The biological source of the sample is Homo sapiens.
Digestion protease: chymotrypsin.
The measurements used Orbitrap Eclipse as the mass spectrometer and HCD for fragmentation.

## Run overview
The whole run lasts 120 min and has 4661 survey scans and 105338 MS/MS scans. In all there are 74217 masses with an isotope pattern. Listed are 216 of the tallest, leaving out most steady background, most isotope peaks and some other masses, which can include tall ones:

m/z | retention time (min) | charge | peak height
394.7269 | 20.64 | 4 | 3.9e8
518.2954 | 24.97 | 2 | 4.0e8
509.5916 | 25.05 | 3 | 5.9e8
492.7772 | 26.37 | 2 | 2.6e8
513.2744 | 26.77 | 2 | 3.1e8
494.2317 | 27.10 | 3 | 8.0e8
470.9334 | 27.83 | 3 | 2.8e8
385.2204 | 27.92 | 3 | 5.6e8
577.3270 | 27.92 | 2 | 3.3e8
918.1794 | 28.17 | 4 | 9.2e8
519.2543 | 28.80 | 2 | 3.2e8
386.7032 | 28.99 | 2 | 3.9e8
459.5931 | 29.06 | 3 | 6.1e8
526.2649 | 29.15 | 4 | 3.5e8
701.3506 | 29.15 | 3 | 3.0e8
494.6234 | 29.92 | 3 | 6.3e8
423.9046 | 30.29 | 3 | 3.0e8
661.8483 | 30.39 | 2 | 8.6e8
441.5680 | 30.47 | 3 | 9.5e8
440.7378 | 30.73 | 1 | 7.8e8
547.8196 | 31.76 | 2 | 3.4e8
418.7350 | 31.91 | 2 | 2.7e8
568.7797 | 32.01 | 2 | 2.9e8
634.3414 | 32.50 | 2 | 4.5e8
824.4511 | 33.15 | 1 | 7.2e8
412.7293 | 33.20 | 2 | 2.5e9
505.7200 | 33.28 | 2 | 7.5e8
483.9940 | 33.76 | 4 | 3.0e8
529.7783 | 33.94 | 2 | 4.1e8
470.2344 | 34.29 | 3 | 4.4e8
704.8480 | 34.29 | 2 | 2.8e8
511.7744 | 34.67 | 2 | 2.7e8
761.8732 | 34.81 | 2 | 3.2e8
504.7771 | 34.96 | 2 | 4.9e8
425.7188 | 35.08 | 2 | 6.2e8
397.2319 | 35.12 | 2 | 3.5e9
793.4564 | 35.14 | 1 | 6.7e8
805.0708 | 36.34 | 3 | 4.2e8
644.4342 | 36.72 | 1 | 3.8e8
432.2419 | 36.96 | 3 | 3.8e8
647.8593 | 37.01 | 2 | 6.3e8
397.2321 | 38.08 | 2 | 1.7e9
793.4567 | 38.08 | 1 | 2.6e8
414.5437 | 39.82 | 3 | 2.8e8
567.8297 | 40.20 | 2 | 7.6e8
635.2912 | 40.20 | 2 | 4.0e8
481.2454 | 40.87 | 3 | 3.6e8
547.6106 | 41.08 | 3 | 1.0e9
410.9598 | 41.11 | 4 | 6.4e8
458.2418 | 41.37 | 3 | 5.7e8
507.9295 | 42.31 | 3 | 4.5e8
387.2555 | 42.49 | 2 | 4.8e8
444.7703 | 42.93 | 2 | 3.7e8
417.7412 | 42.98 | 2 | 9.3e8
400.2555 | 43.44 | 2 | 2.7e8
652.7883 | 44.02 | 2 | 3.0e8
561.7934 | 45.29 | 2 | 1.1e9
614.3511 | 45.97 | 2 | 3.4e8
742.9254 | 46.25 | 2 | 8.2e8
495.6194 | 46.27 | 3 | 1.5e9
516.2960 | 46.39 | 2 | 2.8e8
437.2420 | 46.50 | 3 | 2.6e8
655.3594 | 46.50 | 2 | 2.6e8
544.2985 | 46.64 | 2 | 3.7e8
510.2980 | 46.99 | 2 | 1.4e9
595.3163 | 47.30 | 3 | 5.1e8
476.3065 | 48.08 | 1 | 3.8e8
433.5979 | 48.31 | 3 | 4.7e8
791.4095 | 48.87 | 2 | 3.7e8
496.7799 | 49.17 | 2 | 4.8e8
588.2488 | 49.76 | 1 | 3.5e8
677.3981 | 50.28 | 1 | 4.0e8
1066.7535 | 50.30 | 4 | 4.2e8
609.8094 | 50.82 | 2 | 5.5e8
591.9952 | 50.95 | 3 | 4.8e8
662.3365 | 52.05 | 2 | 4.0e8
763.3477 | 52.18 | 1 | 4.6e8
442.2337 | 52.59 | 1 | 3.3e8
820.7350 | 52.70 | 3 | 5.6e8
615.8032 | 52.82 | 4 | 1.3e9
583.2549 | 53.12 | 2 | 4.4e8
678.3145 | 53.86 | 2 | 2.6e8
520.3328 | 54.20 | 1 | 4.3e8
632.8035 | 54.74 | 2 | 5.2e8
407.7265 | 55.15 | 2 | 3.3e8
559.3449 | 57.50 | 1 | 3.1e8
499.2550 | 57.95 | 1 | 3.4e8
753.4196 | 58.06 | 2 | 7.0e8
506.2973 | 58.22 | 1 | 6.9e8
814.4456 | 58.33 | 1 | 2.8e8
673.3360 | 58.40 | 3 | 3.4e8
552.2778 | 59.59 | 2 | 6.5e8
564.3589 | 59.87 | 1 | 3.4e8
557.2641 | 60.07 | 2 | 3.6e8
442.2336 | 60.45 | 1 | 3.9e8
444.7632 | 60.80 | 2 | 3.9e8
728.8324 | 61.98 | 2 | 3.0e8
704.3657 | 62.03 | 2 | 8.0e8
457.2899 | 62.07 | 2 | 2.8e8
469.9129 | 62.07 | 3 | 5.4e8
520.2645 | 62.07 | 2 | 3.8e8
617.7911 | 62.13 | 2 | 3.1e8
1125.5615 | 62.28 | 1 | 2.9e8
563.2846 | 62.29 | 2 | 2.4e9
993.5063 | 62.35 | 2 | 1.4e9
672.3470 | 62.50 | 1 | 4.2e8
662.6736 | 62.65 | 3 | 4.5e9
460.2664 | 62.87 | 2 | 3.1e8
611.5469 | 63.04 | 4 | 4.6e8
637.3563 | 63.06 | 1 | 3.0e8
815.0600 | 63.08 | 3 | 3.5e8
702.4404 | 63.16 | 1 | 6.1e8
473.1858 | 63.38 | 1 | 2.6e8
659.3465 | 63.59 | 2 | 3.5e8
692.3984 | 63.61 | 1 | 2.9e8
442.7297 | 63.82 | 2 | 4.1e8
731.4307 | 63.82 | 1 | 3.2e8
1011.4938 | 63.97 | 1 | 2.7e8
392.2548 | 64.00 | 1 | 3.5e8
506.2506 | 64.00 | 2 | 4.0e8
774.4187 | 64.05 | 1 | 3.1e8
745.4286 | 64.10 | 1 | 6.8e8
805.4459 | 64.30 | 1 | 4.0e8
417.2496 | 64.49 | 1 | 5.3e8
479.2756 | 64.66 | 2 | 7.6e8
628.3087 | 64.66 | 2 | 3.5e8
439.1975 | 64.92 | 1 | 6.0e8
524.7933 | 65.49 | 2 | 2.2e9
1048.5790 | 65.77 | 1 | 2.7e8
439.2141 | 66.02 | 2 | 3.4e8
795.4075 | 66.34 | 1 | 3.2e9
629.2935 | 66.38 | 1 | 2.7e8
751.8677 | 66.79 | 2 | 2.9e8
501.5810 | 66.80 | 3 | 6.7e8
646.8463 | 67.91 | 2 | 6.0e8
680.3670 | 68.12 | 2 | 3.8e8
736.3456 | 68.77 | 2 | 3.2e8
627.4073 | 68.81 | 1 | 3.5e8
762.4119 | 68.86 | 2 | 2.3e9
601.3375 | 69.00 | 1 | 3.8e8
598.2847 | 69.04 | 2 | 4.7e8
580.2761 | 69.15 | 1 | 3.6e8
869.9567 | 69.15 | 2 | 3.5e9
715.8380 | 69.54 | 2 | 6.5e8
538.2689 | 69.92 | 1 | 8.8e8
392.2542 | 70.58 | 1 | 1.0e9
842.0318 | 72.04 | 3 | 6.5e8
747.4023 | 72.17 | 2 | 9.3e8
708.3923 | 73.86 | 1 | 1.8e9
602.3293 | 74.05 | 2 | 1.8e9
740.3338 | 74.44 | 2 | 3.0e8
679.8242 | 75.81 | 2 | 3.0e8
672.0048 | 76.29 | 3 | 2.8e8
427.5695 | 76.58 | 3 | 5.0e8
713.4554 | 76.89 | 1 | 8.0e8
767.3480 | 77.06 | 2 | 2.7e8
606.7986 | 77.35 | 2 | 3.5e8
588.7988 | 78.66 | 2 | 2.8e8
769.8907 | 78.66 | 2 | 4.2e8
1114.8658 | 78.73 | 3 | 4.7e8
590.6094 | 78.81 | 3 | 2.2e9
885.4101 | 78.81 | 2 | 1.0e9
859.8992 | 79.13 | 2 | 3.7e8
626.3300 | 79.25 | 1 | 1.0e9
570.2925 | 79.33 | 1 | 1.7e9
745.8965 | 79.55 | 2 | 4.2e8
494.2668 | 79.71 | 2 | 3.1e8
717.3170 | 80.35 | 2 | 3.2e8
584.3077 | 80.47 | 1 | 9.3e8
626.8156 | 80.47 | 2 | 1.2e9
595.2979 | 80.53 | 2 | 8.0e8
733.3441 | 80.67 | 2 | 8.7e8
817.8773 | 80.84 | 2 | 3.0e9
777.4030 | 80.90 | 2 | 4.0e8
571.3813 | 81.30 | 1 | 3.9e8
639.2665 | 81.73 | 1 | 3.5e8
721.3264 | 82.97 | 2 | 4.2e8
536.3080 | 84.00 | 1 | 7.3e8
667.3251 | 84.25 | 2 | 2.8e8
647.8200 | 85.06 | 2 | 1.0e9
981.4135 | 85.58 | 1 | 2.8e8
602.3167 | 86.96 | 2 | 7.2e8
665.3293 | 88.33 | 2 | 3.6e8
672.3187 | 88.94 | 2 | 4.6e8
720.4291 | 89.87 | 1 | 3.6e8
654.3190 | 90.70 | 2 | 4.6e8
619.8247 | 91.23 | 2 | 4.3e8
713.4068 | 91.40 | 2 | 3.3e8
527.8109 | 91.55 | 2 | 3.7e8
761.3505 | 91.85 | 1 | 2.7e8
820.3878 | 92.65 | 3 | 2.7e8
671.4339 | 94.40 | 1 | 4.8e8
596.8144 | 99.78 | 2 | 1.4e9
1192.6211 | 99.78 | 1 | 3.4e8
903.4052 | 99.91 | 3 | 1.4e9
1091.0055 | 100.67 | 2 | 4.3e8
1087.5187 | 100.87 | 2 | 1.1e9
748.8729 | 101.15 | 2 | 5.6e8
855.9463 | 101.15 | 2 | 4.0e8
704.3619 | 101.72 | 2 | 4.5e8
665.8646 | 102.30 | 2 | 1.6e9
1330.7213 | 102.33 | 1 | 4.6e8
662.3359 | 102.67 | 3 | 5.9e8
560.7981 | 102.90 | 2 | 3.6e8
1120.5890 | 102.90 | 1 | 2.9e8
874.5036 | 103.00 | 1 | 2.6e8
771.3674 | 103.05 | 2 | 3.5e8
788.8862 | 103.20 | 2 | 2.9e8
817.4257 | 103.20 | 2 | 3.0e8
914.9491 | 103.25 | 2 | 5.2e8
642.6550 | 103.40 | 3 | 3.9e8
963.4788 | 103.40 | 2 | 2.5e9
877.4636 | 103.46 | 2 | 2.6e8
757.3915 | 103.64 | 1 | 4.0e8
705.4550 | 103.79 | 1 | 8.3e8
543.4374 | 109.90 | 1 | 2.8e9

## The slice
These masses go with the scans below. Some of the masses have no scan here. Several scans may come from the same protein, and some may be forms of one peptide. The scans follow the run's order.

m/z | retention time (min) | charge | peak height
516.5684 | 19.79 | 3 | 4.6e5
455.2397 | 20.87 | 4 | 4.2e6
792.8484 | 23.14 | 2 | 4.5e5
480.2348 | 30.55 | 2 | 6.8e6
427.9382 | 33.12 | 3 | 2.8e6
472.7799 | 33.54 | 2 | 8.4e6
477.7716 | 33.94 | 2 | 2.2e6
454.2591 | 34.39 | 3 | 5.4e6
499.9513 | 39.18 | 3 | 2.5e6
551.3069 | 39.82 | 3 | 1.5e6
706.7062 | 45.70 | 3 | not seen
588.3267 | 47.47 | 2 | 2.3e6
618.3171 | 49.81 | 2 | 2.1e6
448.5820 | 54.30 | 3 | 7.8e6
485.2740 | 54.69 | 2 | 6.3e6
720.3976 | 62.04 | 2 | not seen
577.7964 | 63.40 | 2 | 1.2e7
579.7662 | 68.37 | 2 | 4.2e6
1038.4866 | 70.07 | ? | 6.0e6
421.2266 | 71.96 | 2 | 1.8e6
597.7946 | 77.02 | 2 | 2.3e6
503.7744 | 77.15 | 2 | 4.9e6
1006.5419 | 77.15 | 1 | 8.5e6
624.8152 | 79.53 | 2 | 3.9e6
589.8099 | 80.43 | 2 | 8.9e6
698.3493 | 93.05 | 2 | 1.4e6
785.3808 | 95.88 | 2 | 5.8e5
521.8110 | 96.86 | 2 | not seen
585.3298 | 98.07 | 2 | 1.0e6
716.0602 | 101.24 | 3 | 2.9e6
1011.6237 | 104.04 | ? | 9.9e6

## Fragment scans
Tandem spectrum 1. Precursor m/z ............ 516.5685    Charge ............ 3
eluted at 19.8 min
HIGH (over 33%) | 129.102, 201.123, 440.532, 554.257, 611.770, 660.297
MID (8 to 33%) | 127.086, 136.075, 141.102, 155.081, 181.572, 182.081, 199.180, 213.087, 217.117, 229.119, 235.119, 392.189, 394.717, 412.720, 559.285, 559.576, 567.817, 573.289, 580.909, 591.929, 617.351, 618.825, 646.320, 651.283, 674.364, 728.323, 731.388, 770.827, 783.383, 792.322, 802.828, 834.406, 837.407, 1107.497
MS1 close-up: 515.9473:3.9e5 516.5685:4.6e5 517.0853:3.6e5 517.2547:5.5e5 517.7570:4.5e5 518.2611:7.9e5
Leading candidate: DIPDGTDC(cam)HRKAY (99%)
Annotated peaks:
182.081: y1 +Y
834.406: y6
1107.497: y9 +GTD
554.257: y9^2+
611.770: y10^2+ +D
660.297: y11^2+ +P
440.532: y11^3+
229.119: b2 +DI
651.283: y11-H2O^2+
201.123: a2
213.087: PD internal
136.075: imm(Y)

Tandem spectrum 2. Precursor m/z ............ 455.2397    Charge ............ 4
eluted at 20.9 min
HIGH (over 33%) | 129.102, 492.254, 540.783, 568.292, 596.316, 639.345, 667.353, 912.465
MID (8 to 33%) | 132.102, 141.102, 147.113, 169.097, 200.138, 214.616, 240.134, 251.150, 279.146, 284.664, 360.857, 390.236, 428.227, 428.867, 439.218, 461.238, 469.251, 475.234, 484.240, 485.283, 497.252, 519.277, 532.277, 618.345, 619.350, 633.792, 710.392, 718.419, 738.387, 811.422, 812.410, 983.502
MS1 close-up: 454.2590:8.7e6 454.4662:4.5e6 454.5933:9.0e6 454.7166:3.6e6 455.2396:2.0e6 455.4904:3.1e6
Leading candidate: VGRDPAAAPATGNRNTHL (90%)
Annotated peaks:
132.102: y1 +L
811.422: y7
912.465: y8 +T
983.502: y9 +A
492.254: y9^2+
540.783: y10^2+ +P
360.857: y10^3+
428.227: b4
214.616: b4^2+
596.316: b6 +PA
667.353: b7 +A
738.387: b8 +A
251.150: y2-H2O
129.102: a2
710.392: a8
141.102: PA-CO internal
169.097: PA internal
240.134: PAA internal

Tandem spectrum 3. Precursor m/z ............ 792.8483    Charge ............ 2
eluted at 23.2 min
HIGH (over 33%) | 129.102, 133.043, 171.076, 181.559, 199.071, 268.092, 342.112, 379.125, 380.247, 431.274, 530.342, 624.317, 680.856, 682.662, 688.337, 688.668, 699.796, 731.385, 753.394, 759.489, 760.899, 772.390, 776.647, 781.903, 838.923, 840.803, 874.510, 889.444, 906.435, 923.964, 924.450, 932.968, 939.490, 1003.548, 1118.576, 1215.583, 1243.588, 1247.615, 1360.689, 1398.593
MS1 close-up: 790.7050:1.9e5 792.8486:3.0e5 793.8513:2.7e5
Leading candidate: VSPVRNQASC(cam)GSC(cam)Y (50%)
Annotated peaks:
342.112: y2 +C(cam)Y
1398.593: y12
699.796: y12^2+
939.490: b9
1243.588: b12 +C(cam)GS
1215.583: a12
133.043: imm(C(cam))

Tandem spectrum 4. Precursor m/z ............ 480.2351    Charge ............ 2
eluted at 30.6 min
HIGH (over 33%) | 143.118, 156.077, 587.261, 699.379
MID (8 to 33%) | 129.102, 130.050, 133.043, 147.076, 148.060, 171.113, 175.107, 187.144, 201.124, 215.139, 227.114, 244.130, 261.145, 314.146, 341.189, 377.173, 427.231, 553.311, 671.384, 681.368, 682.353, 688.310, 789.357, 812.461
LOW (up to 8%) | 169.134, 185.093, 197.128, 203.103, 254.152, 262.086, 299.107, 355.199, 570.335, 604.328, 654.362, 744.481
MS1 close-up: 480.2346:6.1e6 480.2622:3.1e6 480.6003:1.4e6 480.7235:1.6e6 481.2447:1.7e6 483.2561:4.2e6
Leading candidate: GLTTC(cam)ISAH (99%)
Annotated peaks:
156.077: y1 +H
227.114: y2 +A
314.146: y3 +S
427.231: y4 +I
587.261: y5 +C(cam)
688.310: y6 +T
789.357: y7 +T
171.113: b2 +GL
254.152: b3-H2O
355.199: b4-H2O
143.118: a2
133.043: imm(C(cam))

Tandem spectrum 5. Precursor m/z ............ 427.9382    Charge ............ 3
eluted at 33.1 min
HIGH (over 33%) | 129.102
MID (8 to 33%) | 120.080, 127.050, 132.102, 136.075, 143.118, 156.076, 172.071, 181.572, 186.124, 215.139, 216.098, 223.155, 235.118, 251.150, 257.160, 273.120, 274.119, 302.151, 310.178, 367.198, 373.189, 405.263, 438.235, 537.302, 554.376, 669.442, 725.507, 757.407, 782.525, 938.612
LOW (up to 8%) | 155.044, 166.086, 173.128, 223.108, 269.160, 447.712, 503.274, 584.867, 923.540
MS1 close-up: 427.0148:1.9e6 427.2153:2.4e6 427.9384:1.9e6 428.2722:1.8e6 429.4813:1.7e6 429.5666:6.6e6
Leading candidate: KSQGVGPIRKVL (90%)
Annotated peaks:
132.102: y1 +L
725.507: y6
782.525: y7 +G
938.612: y9 +GV
923.540: b9

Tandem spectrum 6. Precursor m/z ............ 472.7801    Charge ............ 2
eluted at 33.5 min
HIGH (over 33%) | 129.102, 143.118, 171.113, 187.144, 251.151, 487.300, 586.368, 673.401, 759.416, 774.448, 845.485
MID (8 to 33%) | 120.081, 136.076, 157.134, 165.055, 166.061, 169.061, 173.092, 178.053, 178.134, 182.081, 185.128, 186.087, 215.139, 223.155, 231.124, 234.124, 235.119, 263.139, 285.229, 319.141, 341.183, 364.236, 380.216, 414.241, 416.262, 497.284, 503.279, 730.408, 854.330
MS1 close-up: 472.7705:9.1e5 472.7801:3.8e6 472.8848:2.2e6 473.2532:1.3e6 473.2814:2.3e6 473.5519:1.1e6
Leading candidate: VATSVAARGL (99%)
Annotated peaks:
416.262: y4
487.300: y5 +A
586.368: y6 +V
673.401: y7 +S
774.448: y8 +T
845.485: y9 +A
171.113: b2 +VA
414.241: y9-H2O^2+
341.183: b4-H2O
143.118: a2
173.092: AT internal

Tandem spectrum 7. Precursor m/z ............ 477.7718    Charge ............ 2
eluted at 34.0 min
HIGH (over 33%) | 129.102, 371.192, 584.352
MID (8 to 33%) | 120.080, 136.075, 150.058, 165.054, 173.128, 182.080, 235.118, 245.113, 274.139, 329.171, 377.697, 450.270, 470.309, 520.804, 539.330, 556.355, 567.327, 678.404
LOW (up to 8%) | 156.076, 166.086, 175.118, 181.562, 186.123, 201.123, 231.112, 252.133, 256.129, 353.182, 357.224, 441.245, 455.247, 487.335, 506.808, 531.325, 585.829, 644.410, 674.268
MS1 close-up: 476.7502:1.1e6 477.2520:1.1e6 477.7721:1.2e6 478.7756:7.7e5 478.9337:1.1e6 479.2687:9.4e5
Leading candidate: RVTLNPPGT (99%)
Annotated peaks:
274.139: y3 +PGT
371.192: y4 +P
357.224: b3 +RVT
470.309: b4 +L
584.352: b5 +N
256.129: y3-H2O
353.182: y4-H2O
567.327: b5-NH3
556.355: a5
252.133: PPG internal

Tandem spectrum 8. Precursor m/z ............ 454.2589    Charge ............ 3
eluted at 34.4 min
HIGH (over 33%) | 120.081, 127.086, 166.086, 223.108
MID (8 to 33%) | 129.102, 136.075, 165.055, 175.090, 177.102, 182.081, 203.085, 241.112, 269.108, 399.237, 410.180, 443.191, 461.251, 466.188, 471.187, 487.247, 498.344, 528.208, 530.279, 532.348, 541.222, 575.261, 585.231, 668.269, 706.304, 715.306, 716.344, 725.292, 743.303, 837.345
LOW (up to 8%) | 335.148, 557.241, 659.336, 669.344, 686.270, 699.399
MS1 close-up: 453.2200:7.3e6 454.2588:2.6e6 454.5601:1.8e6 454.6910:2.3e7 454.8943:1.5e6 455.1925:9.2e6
Leading candidate: RLEMEGITVKGK (80%)
Annotated peaks:
532.348: y5
399.237: b3 +RLE
530.279: b4 +M
716.344: b6 +EG
129.102: y1-H2O
127.086: b2-NH3^2+

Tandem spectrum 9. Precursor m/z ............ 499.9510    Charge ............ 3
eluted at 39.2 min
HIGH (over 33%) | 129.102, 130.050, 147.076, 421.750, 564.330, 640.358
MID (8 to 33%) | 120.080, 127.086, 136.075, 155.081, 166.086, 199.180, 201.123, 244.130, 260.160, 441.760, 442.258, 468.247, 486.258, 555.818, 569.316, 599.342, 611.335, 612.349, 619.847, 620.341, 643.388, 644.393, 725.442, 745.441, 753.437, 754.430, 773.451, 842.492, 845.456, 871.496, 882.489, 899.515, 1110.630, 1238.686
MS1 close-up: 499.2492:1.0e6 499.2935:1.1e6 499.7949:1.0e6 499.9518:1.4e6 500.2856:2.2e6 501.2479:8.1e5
Leading candidate: LDKELAGRVQQIQ (90%)
Annotated peaks:
147.076: y1 +Q
260.160: y2 +I
899.515: y8
486.258: b4
599.342: b5 +L
442.258: b8^2+ +AGR
1110.630: b10 +VQ
555.818: b10^2+
1238.686: b11 +Q
619.847: b11^2+
130.050: y1-NH3
754.430: y6-NH3
882.489: y8-NH3
468.247: b4-H2O
611.335: b11-NH3^2+
201.123: a2
244.130: DK internal

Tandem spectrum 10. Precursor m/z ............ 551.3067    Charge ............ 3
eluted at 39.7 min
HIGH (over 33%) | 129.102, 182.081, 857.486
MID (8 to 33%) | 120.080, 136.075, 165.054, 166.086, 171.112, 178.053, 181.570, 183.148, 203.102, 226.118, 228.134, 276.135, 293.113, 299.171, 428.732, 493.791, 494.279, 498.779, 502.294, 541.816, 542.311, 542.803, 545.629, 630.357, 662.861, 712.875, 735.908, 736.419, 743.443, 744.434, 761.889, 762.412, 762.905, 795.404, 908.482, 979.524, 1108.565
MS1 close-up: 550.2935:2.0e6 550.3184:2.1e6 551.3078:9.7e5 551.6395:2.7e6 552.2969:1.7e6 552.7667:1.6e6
Leading candidate: KVTSKEALQRISEY (99%)
Annotated peaks:
182.081: y1 +Y
795.404: y6
908.482: y7 +L
979.524: y8 +A
1108.565: y9 +E
712.875: y12^2+ +TSK
762.412: y13^2+ +V
744.434: b7
735.908: b13^2+
293.113: y2-H2O
545.629: precursor-NH3^3+
136.075: imm(Y)

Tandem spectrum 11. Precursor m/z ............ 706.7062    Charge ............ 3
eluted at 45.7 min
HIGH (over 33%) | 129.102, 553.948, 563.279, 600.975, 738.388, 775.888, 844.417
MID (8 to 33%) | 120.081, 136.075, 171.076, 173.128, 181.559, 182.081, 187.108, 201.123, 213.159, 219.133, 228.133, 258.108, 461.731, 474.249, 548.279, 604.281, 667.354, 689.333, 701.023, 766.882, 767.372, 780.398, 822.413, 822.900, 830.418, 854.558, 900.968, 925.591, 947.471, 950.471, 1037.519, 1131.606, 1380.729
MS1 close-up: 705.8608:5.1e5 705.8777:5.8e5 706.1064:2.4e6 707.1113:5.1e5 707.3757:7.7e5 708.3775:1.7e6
Leading candidate: VGRDPAAAPATGN(deam)RNTHLVSL (45%); VGRDPAAAPATGNRN(deam)THLVSL (40%)
Annotated peaks (top candidate):
219.133: y2 +SL
1380.729: y13
667.354: b7
738.388: b8 +A
775.888: b16^2+
844.417: b17^2+ +H
900.968: b18^2+ +L
201.123: y2-H2O
766.882: b16-H2O^2+
767.372: b16-NH3^2+
129.102: a2
701.023: precursor-NH3^3+
187.108: VS internal
213.159: LV internal

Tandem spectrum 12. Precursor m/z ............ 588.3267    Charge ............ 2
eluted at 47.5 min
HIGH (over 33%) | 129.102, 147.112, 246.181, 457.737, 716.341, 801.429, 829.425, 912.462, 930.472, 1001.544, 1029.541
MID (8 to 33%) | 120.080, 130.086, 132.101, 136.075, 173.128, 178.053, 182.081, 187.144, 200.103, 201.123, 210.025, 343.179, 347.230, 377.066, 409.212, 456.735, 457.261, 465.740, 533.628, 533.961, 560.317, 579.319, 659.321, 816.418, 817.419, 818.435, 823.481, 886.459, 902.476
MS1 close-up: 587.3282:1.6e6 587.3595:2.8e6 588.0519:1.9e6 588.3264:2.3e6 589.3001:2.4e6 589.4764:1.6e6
Leading candidate: RLEMEGITVK (99%)
Annotated peaks:
147.112: y1 +K
246.181: y2 +V
347.230: y3 +T
659.321: b5
716.341: b6 +G
829.425: b7 +I
930.472: b8 +T
465.740: b8^2+
1029.541: b9 +V
129.102: y1-H2O
130.086: y1-NH3
1001.544: y9-H2O
912.462: b8-H2O
456.735: b8-H2O^2+
801.429: a7
902.476: a8
579.319: precursor-H2O^2+
173.128: TV-CO internal
201.123: TV internal

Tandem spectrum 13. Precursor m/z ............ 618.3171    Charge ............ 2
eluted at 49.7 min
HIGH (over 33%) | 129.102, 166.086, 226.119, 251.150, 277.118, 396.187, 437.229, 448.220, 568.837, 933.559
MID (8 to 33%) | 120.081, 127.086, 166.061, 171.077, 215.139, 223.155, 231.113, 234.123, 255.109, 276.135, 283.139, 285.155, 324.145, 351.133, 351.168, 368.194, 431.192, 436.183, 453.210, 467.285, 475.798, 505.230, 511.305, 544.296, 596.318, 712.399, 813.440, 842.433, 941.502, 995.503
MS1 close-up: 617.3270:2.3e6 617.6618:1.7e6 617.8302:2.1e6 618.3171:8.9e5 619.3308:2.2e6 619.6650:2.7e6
Leading candidate: LGIKANDTQEF (90%)
Annotated peaks:
166.086: y1 +F
712.399: b7
813.440: b8 +T
941.502: b9 +Q
277.118: y2-H2O
120.081: imm(F)

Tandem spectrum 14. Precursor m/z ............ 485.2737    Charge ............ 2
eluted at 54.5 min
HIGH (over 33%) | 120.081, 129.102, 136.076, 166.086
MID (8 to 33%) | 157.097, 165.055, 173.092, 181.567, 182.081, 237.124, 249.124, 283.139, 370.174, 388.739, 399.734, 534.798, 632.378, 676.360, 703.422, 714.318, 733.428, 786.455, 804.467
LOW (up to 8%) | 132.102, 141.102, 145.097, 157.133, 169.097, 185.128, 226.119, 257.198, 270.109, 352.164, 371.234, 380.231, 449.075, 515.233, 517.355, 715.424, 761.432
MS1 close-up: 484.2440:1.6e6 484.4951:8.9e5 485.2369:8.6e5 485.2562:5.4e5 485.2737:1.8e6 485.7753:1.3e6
Leading candidate: KKFLDTAF (99%)
Annotated peaks:
166.086: y1 +F
237.124: y2 +A
257.198: b2 +KK
517.355: b4 +FL
632.378: b5 +D
733.428: b6 +T
804.467: b7 +A
715.424: b6-H2O
786.455: b7-H2O
145.097: TA-CO internal
173.092: TA internal
120.081: imm(F)

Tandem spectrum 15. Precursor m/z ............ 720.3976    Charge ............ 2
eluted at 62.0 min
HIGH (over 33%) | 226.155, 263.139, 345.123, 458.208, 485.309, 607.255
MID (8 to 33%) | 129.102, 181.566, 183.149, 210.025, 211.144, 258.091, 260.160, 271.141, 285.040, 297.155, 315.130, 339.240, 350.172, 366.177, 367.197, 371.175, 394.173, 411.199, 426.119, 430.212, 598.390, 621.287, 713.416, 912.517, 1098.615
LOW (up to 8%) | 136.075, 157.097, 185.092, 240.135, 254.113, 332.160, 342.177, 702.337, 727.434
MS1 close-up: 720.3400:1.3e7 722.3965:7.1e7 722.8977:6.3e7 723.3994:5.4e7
Leading candidate: VGNASVAQDIPKLQ (99%)
Annotated peaks:
260.160: y2 +LQ
485.309: y4 +PK
598.390: y5 +I
713.416: y6 +D
912.517: y8 +AQ
1098.615: y10 +SV
157.097: b2 +VG
271.141: b3 +N
342.177: b4 +A
254.113: b3-NH3
411.199: b5-H2O
129.102: a2
315.130: AQD internal
339.240: IPK internal

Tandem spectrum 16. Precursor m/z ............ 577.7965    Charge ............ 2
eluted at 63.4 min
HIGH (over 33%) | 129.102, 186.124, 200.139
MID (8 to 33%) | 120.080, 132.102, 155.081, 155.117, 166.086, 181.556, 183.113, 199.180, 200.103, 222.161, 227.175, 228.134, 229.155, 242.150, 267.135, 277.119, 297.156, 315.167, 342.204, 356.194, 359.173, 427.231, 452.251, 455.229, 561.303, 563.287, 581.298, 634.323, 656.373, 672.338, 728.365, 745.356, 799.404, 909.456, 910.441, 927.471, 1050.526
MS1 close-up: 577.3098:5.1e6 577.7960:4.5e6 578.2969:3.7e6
Leading candidate: NLQAFEGKTF (99%)
Annotated peaks:
166.086: y1 +F
267.135: y2 +T
452.251: y4 +GK
581.298: y5 +E
728.365: y6 +F
799.404: y7 +A
927.471: y8 +Q
228.134: b2 +NL
356.194: b3 +Q
427.231: b4 +A
563.287: y5-H2O
909.456: y8-H2O
910.441: y8-NH3
455.229: y8-H2O^2+
200.139: a2
186.124: GK internal
200.103: QA internal
242.150: LQ internal
277.119: FE internal
297.156: EGK-H2O internal
315.167: EGK internal
120.080: imm(F)

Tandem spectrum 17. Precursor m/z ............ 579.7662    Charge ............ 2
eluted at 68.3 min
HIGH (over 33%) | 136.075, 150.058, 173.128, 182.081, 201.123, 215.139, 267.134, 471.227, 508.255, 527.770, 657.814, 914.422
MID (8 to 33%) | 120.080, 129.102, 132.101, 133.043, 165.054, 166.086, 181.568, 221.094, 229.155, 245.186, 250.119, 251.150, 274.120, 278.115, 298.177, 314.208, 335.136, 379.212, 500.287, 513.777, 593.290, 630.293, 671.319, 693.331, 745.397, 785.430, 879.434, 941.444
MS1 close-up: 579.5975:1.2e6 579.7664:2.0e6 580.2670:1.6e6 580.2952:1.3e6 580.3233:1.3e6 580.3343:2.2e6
Leading candidate: NYGIGAAAC(cam)VY (60%)
Annotated peaks:
182.081: y1 +Y
278.115: b2 +NY
335.136: b3 +G
630.293: b7-NH3
250.119: a2
133.043: imm(C(cam))
136.075: imm(Y)

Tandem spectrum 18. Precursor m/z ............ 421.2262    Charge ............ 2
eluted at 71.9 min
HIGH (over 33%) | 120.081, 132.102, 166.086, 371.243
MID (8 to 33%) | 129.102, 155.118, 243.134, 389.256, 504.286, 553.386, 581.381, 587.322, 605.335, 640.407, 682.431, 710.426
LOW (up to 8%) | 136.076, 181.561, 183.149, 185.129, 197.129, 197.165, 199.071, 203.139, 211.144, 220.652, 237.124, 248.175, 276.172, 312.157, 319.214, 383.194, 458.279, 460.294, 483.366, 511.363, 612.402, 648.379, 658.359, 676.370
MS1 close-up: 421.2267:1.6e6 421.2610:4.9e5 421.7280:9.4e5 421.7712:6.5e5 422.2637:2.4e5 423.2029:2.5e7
Against scan 14, this peptide measures about 128.10 Da lighter. Recurring here: scan 14's y1 and y2. Moved by the same mass: scan 14's b4 to 389.256 (b3 here), b5 to 504.286 (b4 here), b6 to 605.335 (b5 here), b7 to 676.370 (b6 here).
Leading candidate: KFLDTAF (99%)
Annotated peaks:
166.086: y1 +F
237.124: y2 +A
276.172: b2 +KF
389.256: b3 +L
504.286: b4 +D
605.335: b5 +T
676.370: b6 +A
371.243: b3-H2O
587.322: b5-H2O
658.359: b6-H2O
248.175: a2
648.379: a6
120.081: imm(F)

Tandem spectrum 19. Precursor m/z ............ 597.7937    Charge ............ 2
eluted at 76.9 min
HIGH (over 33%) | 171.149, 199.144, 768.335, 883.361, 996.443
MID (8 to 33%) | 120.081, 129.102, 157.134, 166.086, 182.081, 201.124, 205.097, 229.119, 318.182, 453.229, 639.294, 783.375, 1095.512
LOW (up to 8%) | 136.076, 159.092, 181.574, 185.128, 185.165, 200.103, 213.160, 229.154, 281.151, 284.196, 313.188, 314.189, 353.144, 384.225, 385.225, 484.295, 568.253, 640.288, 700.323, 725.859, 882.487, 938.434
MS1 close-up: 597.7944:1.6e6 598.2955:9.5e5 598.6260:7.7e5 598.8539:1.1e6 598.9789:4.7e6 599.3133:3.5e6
Leading candidate: VVLDEADRMF (99%)
Annotated peaks:
166.086: y1 +F
453.229: y3 +RM
568.253: y4 +D
639.294: y5 +A
768.335: y6 +E
883.361: y7 +D
996.443: y8 +L
1095.512: y9 +V
199.144: b2 +VV
171.149: a2
185.165: VL-CO internal
201.124: LD-CO internal
213.160: VL internal
229.119: LD internal
120.081: imm(F)

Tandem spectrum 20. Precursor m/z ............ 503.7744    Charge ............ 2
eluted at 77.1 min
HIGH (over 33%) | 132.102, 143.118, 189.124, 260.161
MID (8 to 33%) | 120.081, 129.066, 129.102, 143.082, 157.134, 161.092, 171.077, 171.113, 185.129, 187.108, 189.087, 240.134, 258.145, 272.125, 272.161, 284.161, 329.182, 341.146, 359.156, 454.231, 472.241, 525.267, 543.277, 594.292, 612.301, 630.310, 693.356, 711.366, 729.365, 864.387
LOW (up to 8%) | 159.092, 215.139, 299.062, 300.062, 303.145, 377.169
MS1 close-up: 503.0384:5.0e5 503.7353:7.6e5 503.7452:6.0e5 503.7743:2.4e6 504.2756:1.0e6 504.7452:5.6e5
Leading candidate: STTSIASVAGL (99%)
Annotated peaks:
132.102: y1 +L
189.124: y2 +G
260.161: y3 +A
189.087: b2 +ST
377.169: b4 +TS
171.113: y2-H2O
171.077: b2-H2O
272.125: b3-H2O
359.156: b4-H2O
472.241: b5-H2O
543.277: b6-H2O
630.310: b7-H2O
161.092: a2
129.066: AG internal
157.134: IA-CO internal
185.129: IA internal
187.108: SV internal
240.134: ASV-H2O internal
258.145: ASV internal
272.161: SIA internal
329.182: ASVA internal

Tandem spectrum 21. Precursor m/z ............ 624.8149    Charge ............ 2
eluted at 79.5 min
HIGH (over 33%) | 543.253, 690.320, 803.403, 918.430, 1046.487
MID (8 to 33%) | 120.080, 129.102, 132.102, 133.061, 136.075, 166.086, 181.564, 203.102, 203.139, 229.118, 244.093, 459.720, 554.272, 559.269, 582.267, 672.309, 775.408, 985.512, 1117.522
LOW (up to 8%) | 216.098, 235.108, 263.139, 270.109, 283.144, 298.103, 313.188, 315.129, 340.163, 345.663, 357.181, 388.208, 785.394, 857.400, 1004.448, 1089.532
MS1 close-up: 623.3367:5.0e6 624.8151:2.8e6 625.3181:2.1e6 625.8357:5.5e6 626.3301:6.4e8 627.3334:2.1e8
Leading candidate: ERAADFIDQAL (99%)
Annotated peaks:
132.102: y1 +L
203.139: y2 +A
543.253: b5
690.320: b6 +F
345.663: b6^2+
803.403: b7 +I
918.430: b8 +D
459.720: b8^2+
1046.487: b9 +Q
1117.522: b10 +A
559.269: b10^2+
313.188: y3-H2O
340.163: b3-NH3
672.309: b6-H2O
785.394: b7-H2O
775.408: a7
1089.532: a10
216.098: DQ-CO internal
229.118: ID internal
244.093: DQ internal
315.129: DQA internal
120.080: imm(F)

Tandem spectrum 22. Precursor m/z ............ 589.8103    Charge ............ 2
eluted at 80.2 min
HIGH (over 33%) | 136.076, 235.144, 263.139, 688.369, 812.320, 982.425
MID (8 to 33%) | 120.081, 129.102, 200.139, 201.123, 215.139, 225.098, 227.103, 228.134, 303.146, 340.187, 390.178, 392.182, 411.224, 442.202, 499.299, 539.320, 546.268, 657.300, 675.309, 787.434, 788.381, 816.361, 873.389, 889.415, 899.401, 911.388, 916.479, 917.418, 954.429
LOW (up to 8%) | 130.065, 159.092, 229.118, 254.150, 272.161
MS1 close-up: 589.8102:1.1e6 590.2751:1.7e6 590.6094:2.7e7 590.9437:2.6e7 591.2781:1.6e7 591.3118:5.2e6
Leading candidate: YVEVPELAKM (75%)
Annotated peaks:
688.369: y6
787.434: y7 +V
916.479: y8 +E
263.139: b2 +YV
392.182: b3 +E
235.144: a2
340.187: PEL internal
411.224: PELA internal
539.320: PELAK internal
136.076: imm(Y)

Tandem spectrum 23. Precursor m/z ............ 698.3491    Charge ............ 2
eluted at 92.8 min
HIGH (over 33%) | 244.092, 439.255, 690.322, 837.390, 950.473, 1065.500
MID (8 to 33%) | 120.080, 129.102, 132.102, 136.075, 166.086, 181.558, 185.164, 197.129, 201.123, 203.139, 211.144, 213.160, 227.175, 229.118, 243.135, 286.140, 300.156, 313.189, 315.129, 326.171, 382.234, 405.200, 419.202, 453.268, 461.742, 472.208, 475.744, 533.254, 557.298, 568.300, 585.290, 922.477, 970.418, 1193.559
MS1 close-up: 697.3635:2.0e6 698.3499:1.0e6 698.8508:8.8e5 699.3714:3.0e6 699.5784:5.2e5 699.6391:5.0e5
Relative to scan 21, the neutral mass is about 147.07 Da heavier. Shared peaks include scan 21's y1 and y2. Moved by the same mass, divided by the ion's charge: that scan's b5 to 690.322 (b6 here), b6 to 837.390 (b7 here), b6^2+ to 419.202 (b7^2+ here), b7 to 950.473 (b8 here), b8 to 1065.500 (b9 here).
Leading candidate: FERAADFIDQAL (99%)
Annotated peaks:
132.102: y1 +L
203.139: y2 +A
690.322: b6
837.390: b7 +F
419.202: b7^2+
950.473: b8 +I
475.744: b8^2+
1065.500: b9 +D
533.254: b9^2+
1193.559: b10 +Q
313.189: y3-H2O
922.477: a8
201.123: ID-CO internal
229.118: ID internal
244.092: DQ internal
315.129: DQA internal
120.080: imm(F)

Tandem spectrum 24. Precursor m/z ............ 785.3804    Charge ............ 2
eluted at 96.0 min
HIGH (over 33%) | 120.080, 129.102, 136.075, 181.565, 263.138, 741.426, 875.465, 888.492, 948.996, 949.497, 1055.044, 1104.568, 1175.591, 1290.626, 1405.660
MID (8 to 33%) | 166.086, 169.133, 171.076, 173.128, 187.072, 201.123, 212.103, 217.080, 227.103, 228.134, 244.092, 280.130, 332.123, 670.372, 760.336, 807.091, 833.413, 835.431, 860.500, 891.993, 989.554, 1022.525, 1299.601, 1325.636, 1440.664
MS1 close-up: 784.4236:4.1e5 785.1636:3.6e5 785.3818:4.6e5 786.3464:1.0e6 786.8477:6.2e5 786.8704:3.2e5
Leading candidate: TGILREAFTDADNF (99%)
Annotated peaks:
166.086: y1 +F
280.130: y2 +N
741.426: b7
888.492: b8 +F
989.554: b9 +T
1104.568: b10 +D
1175.591: b11 +A
1290.626: b12 +D
860.500: a8
120.080: imm(F)

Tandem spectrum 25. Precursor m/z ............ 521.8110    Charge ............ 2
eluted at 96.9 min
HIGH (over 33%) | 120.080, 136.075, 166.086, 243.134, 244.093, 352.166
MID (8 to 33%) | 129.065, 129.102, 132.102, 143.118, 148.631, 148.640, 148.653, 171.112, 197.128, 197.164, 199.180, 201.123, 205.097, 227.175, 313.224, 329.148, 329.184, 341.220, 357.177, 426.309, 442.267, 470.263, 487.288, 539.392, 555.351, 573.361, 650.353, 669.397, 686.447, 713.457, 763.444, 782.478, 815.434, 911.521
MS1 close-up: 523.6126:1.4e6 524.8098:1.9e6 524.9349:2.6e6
Leading candidate: AGDIIKALEL (99%)
Annotated peaks:
132.102: y1 +L
573.361: y5
686.447: y6 +I
129.065: b2 +AG
244.093: b3 +D
357.177: b4 +I
470.263: b5 +I
669.397: b7 +KA
782.478: b8 +L
911.521: b9 +E
243.134: y2-H2O
555.351: y5-H2O
329.184: a4
442.267: a5
313.224: IKA internal
426.309: IIKA internal

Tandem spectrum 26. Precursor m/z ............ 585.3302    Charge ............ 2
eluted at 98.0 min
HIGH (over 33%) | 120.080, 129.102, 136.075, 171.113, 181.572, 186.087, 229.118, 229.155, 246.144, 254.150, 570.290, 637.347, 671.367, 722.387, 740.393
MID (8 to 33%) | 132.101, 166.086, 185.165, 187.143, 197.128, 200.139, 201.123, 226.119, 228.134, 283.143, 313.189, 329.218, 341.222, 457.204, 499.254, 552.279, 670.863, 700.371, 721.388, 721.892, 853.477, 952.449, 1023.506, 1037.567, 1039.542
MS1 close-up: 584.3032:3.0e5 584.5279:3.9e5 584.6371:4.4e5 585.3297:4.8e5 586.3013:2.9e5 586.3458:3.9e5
Leading candidate: LGAGEAALGIANL (99%)
Annotated peaks:
132.101: y1 +L
246.144: y2 +N
171.113: b2 +LG
499.254: b6
570.290: b7 +A
740.393: b9 +LG
853.477: b10 +I
228.134: y2-H2O
229.118: y2-NH3
1039.542: y12-NH3
552.279: b7-H2O
722.387: b9-H2O
186.087: GAG internal
313.189: AALG internal

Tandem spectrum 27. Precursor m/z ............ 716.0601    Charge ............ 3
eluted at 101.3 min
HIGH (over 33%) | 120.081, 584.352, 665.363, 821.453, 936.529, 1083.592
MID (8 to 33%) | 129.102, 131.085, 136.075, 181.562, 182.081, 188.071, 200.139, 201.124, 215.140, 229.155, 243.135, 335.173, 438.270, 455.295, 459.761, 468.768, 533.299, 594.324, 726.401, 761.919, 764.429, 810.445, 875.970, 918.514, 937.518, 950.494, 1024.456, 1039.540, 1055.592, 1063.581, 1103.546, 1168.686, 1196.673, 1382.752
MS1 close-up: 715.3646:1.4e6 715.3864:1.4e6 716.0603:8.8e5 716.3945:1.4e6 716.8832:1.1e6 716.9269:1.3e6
Leading candidate: RVTLNPPGTFLEGVAKVGQY (90%)
Annotated peaks:
182.081: y1 +Y
594.324: y5
665.363: y6 +A
764.429: y7 +V
821.453: y8 +G
950.494: y9 +E
1063.581: y10 +L
584.352: b5
936.529: b9
468.768: b9^2+
1083.592: b10 +F
1196.673: b11 +L
1382.752: b13 +EG
120.081: b2-NH3^2+
918.514: b9-H2O
459.761: b9-H2O^2+
533.299: b10-H2O^2+
1168.686: a11
200.139: AK internal
201.124: VT internal
215.140: TL internal
243.135: LE internal
136.075: imm(Y)

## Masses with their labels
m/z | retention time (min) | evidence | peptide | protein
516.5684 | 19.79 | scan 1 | DIPDGTDC(cam)HRKAY | NDUFA11
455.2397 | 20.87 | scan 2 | VGRDPAAAPATGNRNTHL | OGDHL
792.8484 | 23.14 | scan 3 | VSPVRNQASC(cam)GSC(cam)Y (only a guess) | CTSC, if the peptide is right
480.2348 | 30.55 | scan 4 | GLTTC(cam)ISAH | NDUFA11
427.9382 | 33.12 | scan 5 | KSQGVGPIRKVL | GOPC
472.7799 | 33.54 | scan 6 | VATSVAARGL | DDX46 (or a close relative)
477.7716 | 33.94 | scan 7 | RVTLNPPGT | NDUFA11
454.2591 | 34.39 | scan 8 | RLEMEGITVKGK (uncertain) | DDX46, if the peptide is right
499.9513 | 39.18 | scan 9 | LDKELAGRVQQIQ | -
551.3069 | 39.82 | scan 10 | KVTSKEALQRISEY | DDX46
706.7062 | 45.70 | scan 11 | VGRDPAAAPATGN(deam)RNTHLVSL (site uncertain) | OGDHL
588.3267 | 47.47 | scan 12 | RLEMEGITVK | DDX46
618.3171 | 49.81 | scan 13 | LGIKANDTQEF | DUSP3
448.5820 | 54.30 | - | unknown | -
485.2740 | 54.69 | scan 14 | KKFLDTAF | OGDHL
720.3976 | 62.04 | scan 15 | VGNASVAQDIPKLQ | DUSP3
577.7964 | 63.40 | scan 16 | NLQAFEGKTF | OGDHL
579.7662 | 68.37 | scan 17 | NYGIGAAAC(cam)VY (uncertain) | NDUFA11, if the peptide is right
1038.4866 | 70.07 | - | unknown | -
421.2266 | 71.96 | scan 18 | KFLDTAF | OGDHL
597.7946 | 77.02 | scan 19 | VVLDEADRMF | DDX46
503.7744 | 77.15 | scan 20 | STTSIASVAGL | NDUFA11
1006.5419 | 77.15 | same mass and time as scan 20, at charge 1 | STTSIASVAGL | NDUFA11
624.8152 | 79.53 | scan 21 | ERAADFIDQAL | DUSP3
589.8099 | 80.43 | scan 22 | YVEVPELAKM (uncertain) | DDX46, if the peptide is right
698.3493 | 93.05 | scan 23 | FERAADFIDQAL | DUSP3
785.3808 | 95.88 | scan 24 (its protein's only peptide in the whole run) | TGILREAFTDADNF | PLSCR1 (rests on one peptide)
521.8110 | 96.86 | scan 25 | AGDIIKALEL | DDX46
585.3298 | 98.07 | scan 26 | LGAGEAALGIANL | ME2
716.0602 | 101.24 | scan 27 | RVTLNPPGTFLEGVAKVGQY | NDUFA11
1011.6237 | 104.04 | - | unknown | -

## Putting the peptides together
- Scans 1, 4, 7, 20 and 27: 5 peptides of NADH dehydrogenase [ubiquinone] 1 alpha subcomplex subunit 11 (NDUFA11, Q86Y39). These scans cover residues 11-34, 40-59 and 71-79 of its 141 residues. Scan 17 may belong here too.
- Scans 2, 11, 14, 16 and 18: 5 peptides of 2-oxoglutarate dehydrogenase-like, mitochondrial (OGDHL, Q9ULD0). These scans cover residues 972-1010 of its 1010 residues.
- Scans 6, 10, 12, 19 and 25: 5 peptides of Probable ATP-dependent RNA helicase DDX46 (DDX46, Q7L014). These scans cover residues 354-363, 526-535, 674-683, 731-740 and 948-961 of its 1031 residues. 1 of the peptides could also come from a close relative. Scans 8 and 22 may belong here too.
- Scans 13, 15, 21 and 23: 4 peptides of Dual specificity protein phosphatase 3 (DUSP3, P51452). These scans cover residues 39-52, 86-96 and 102-113 of its 185 residues.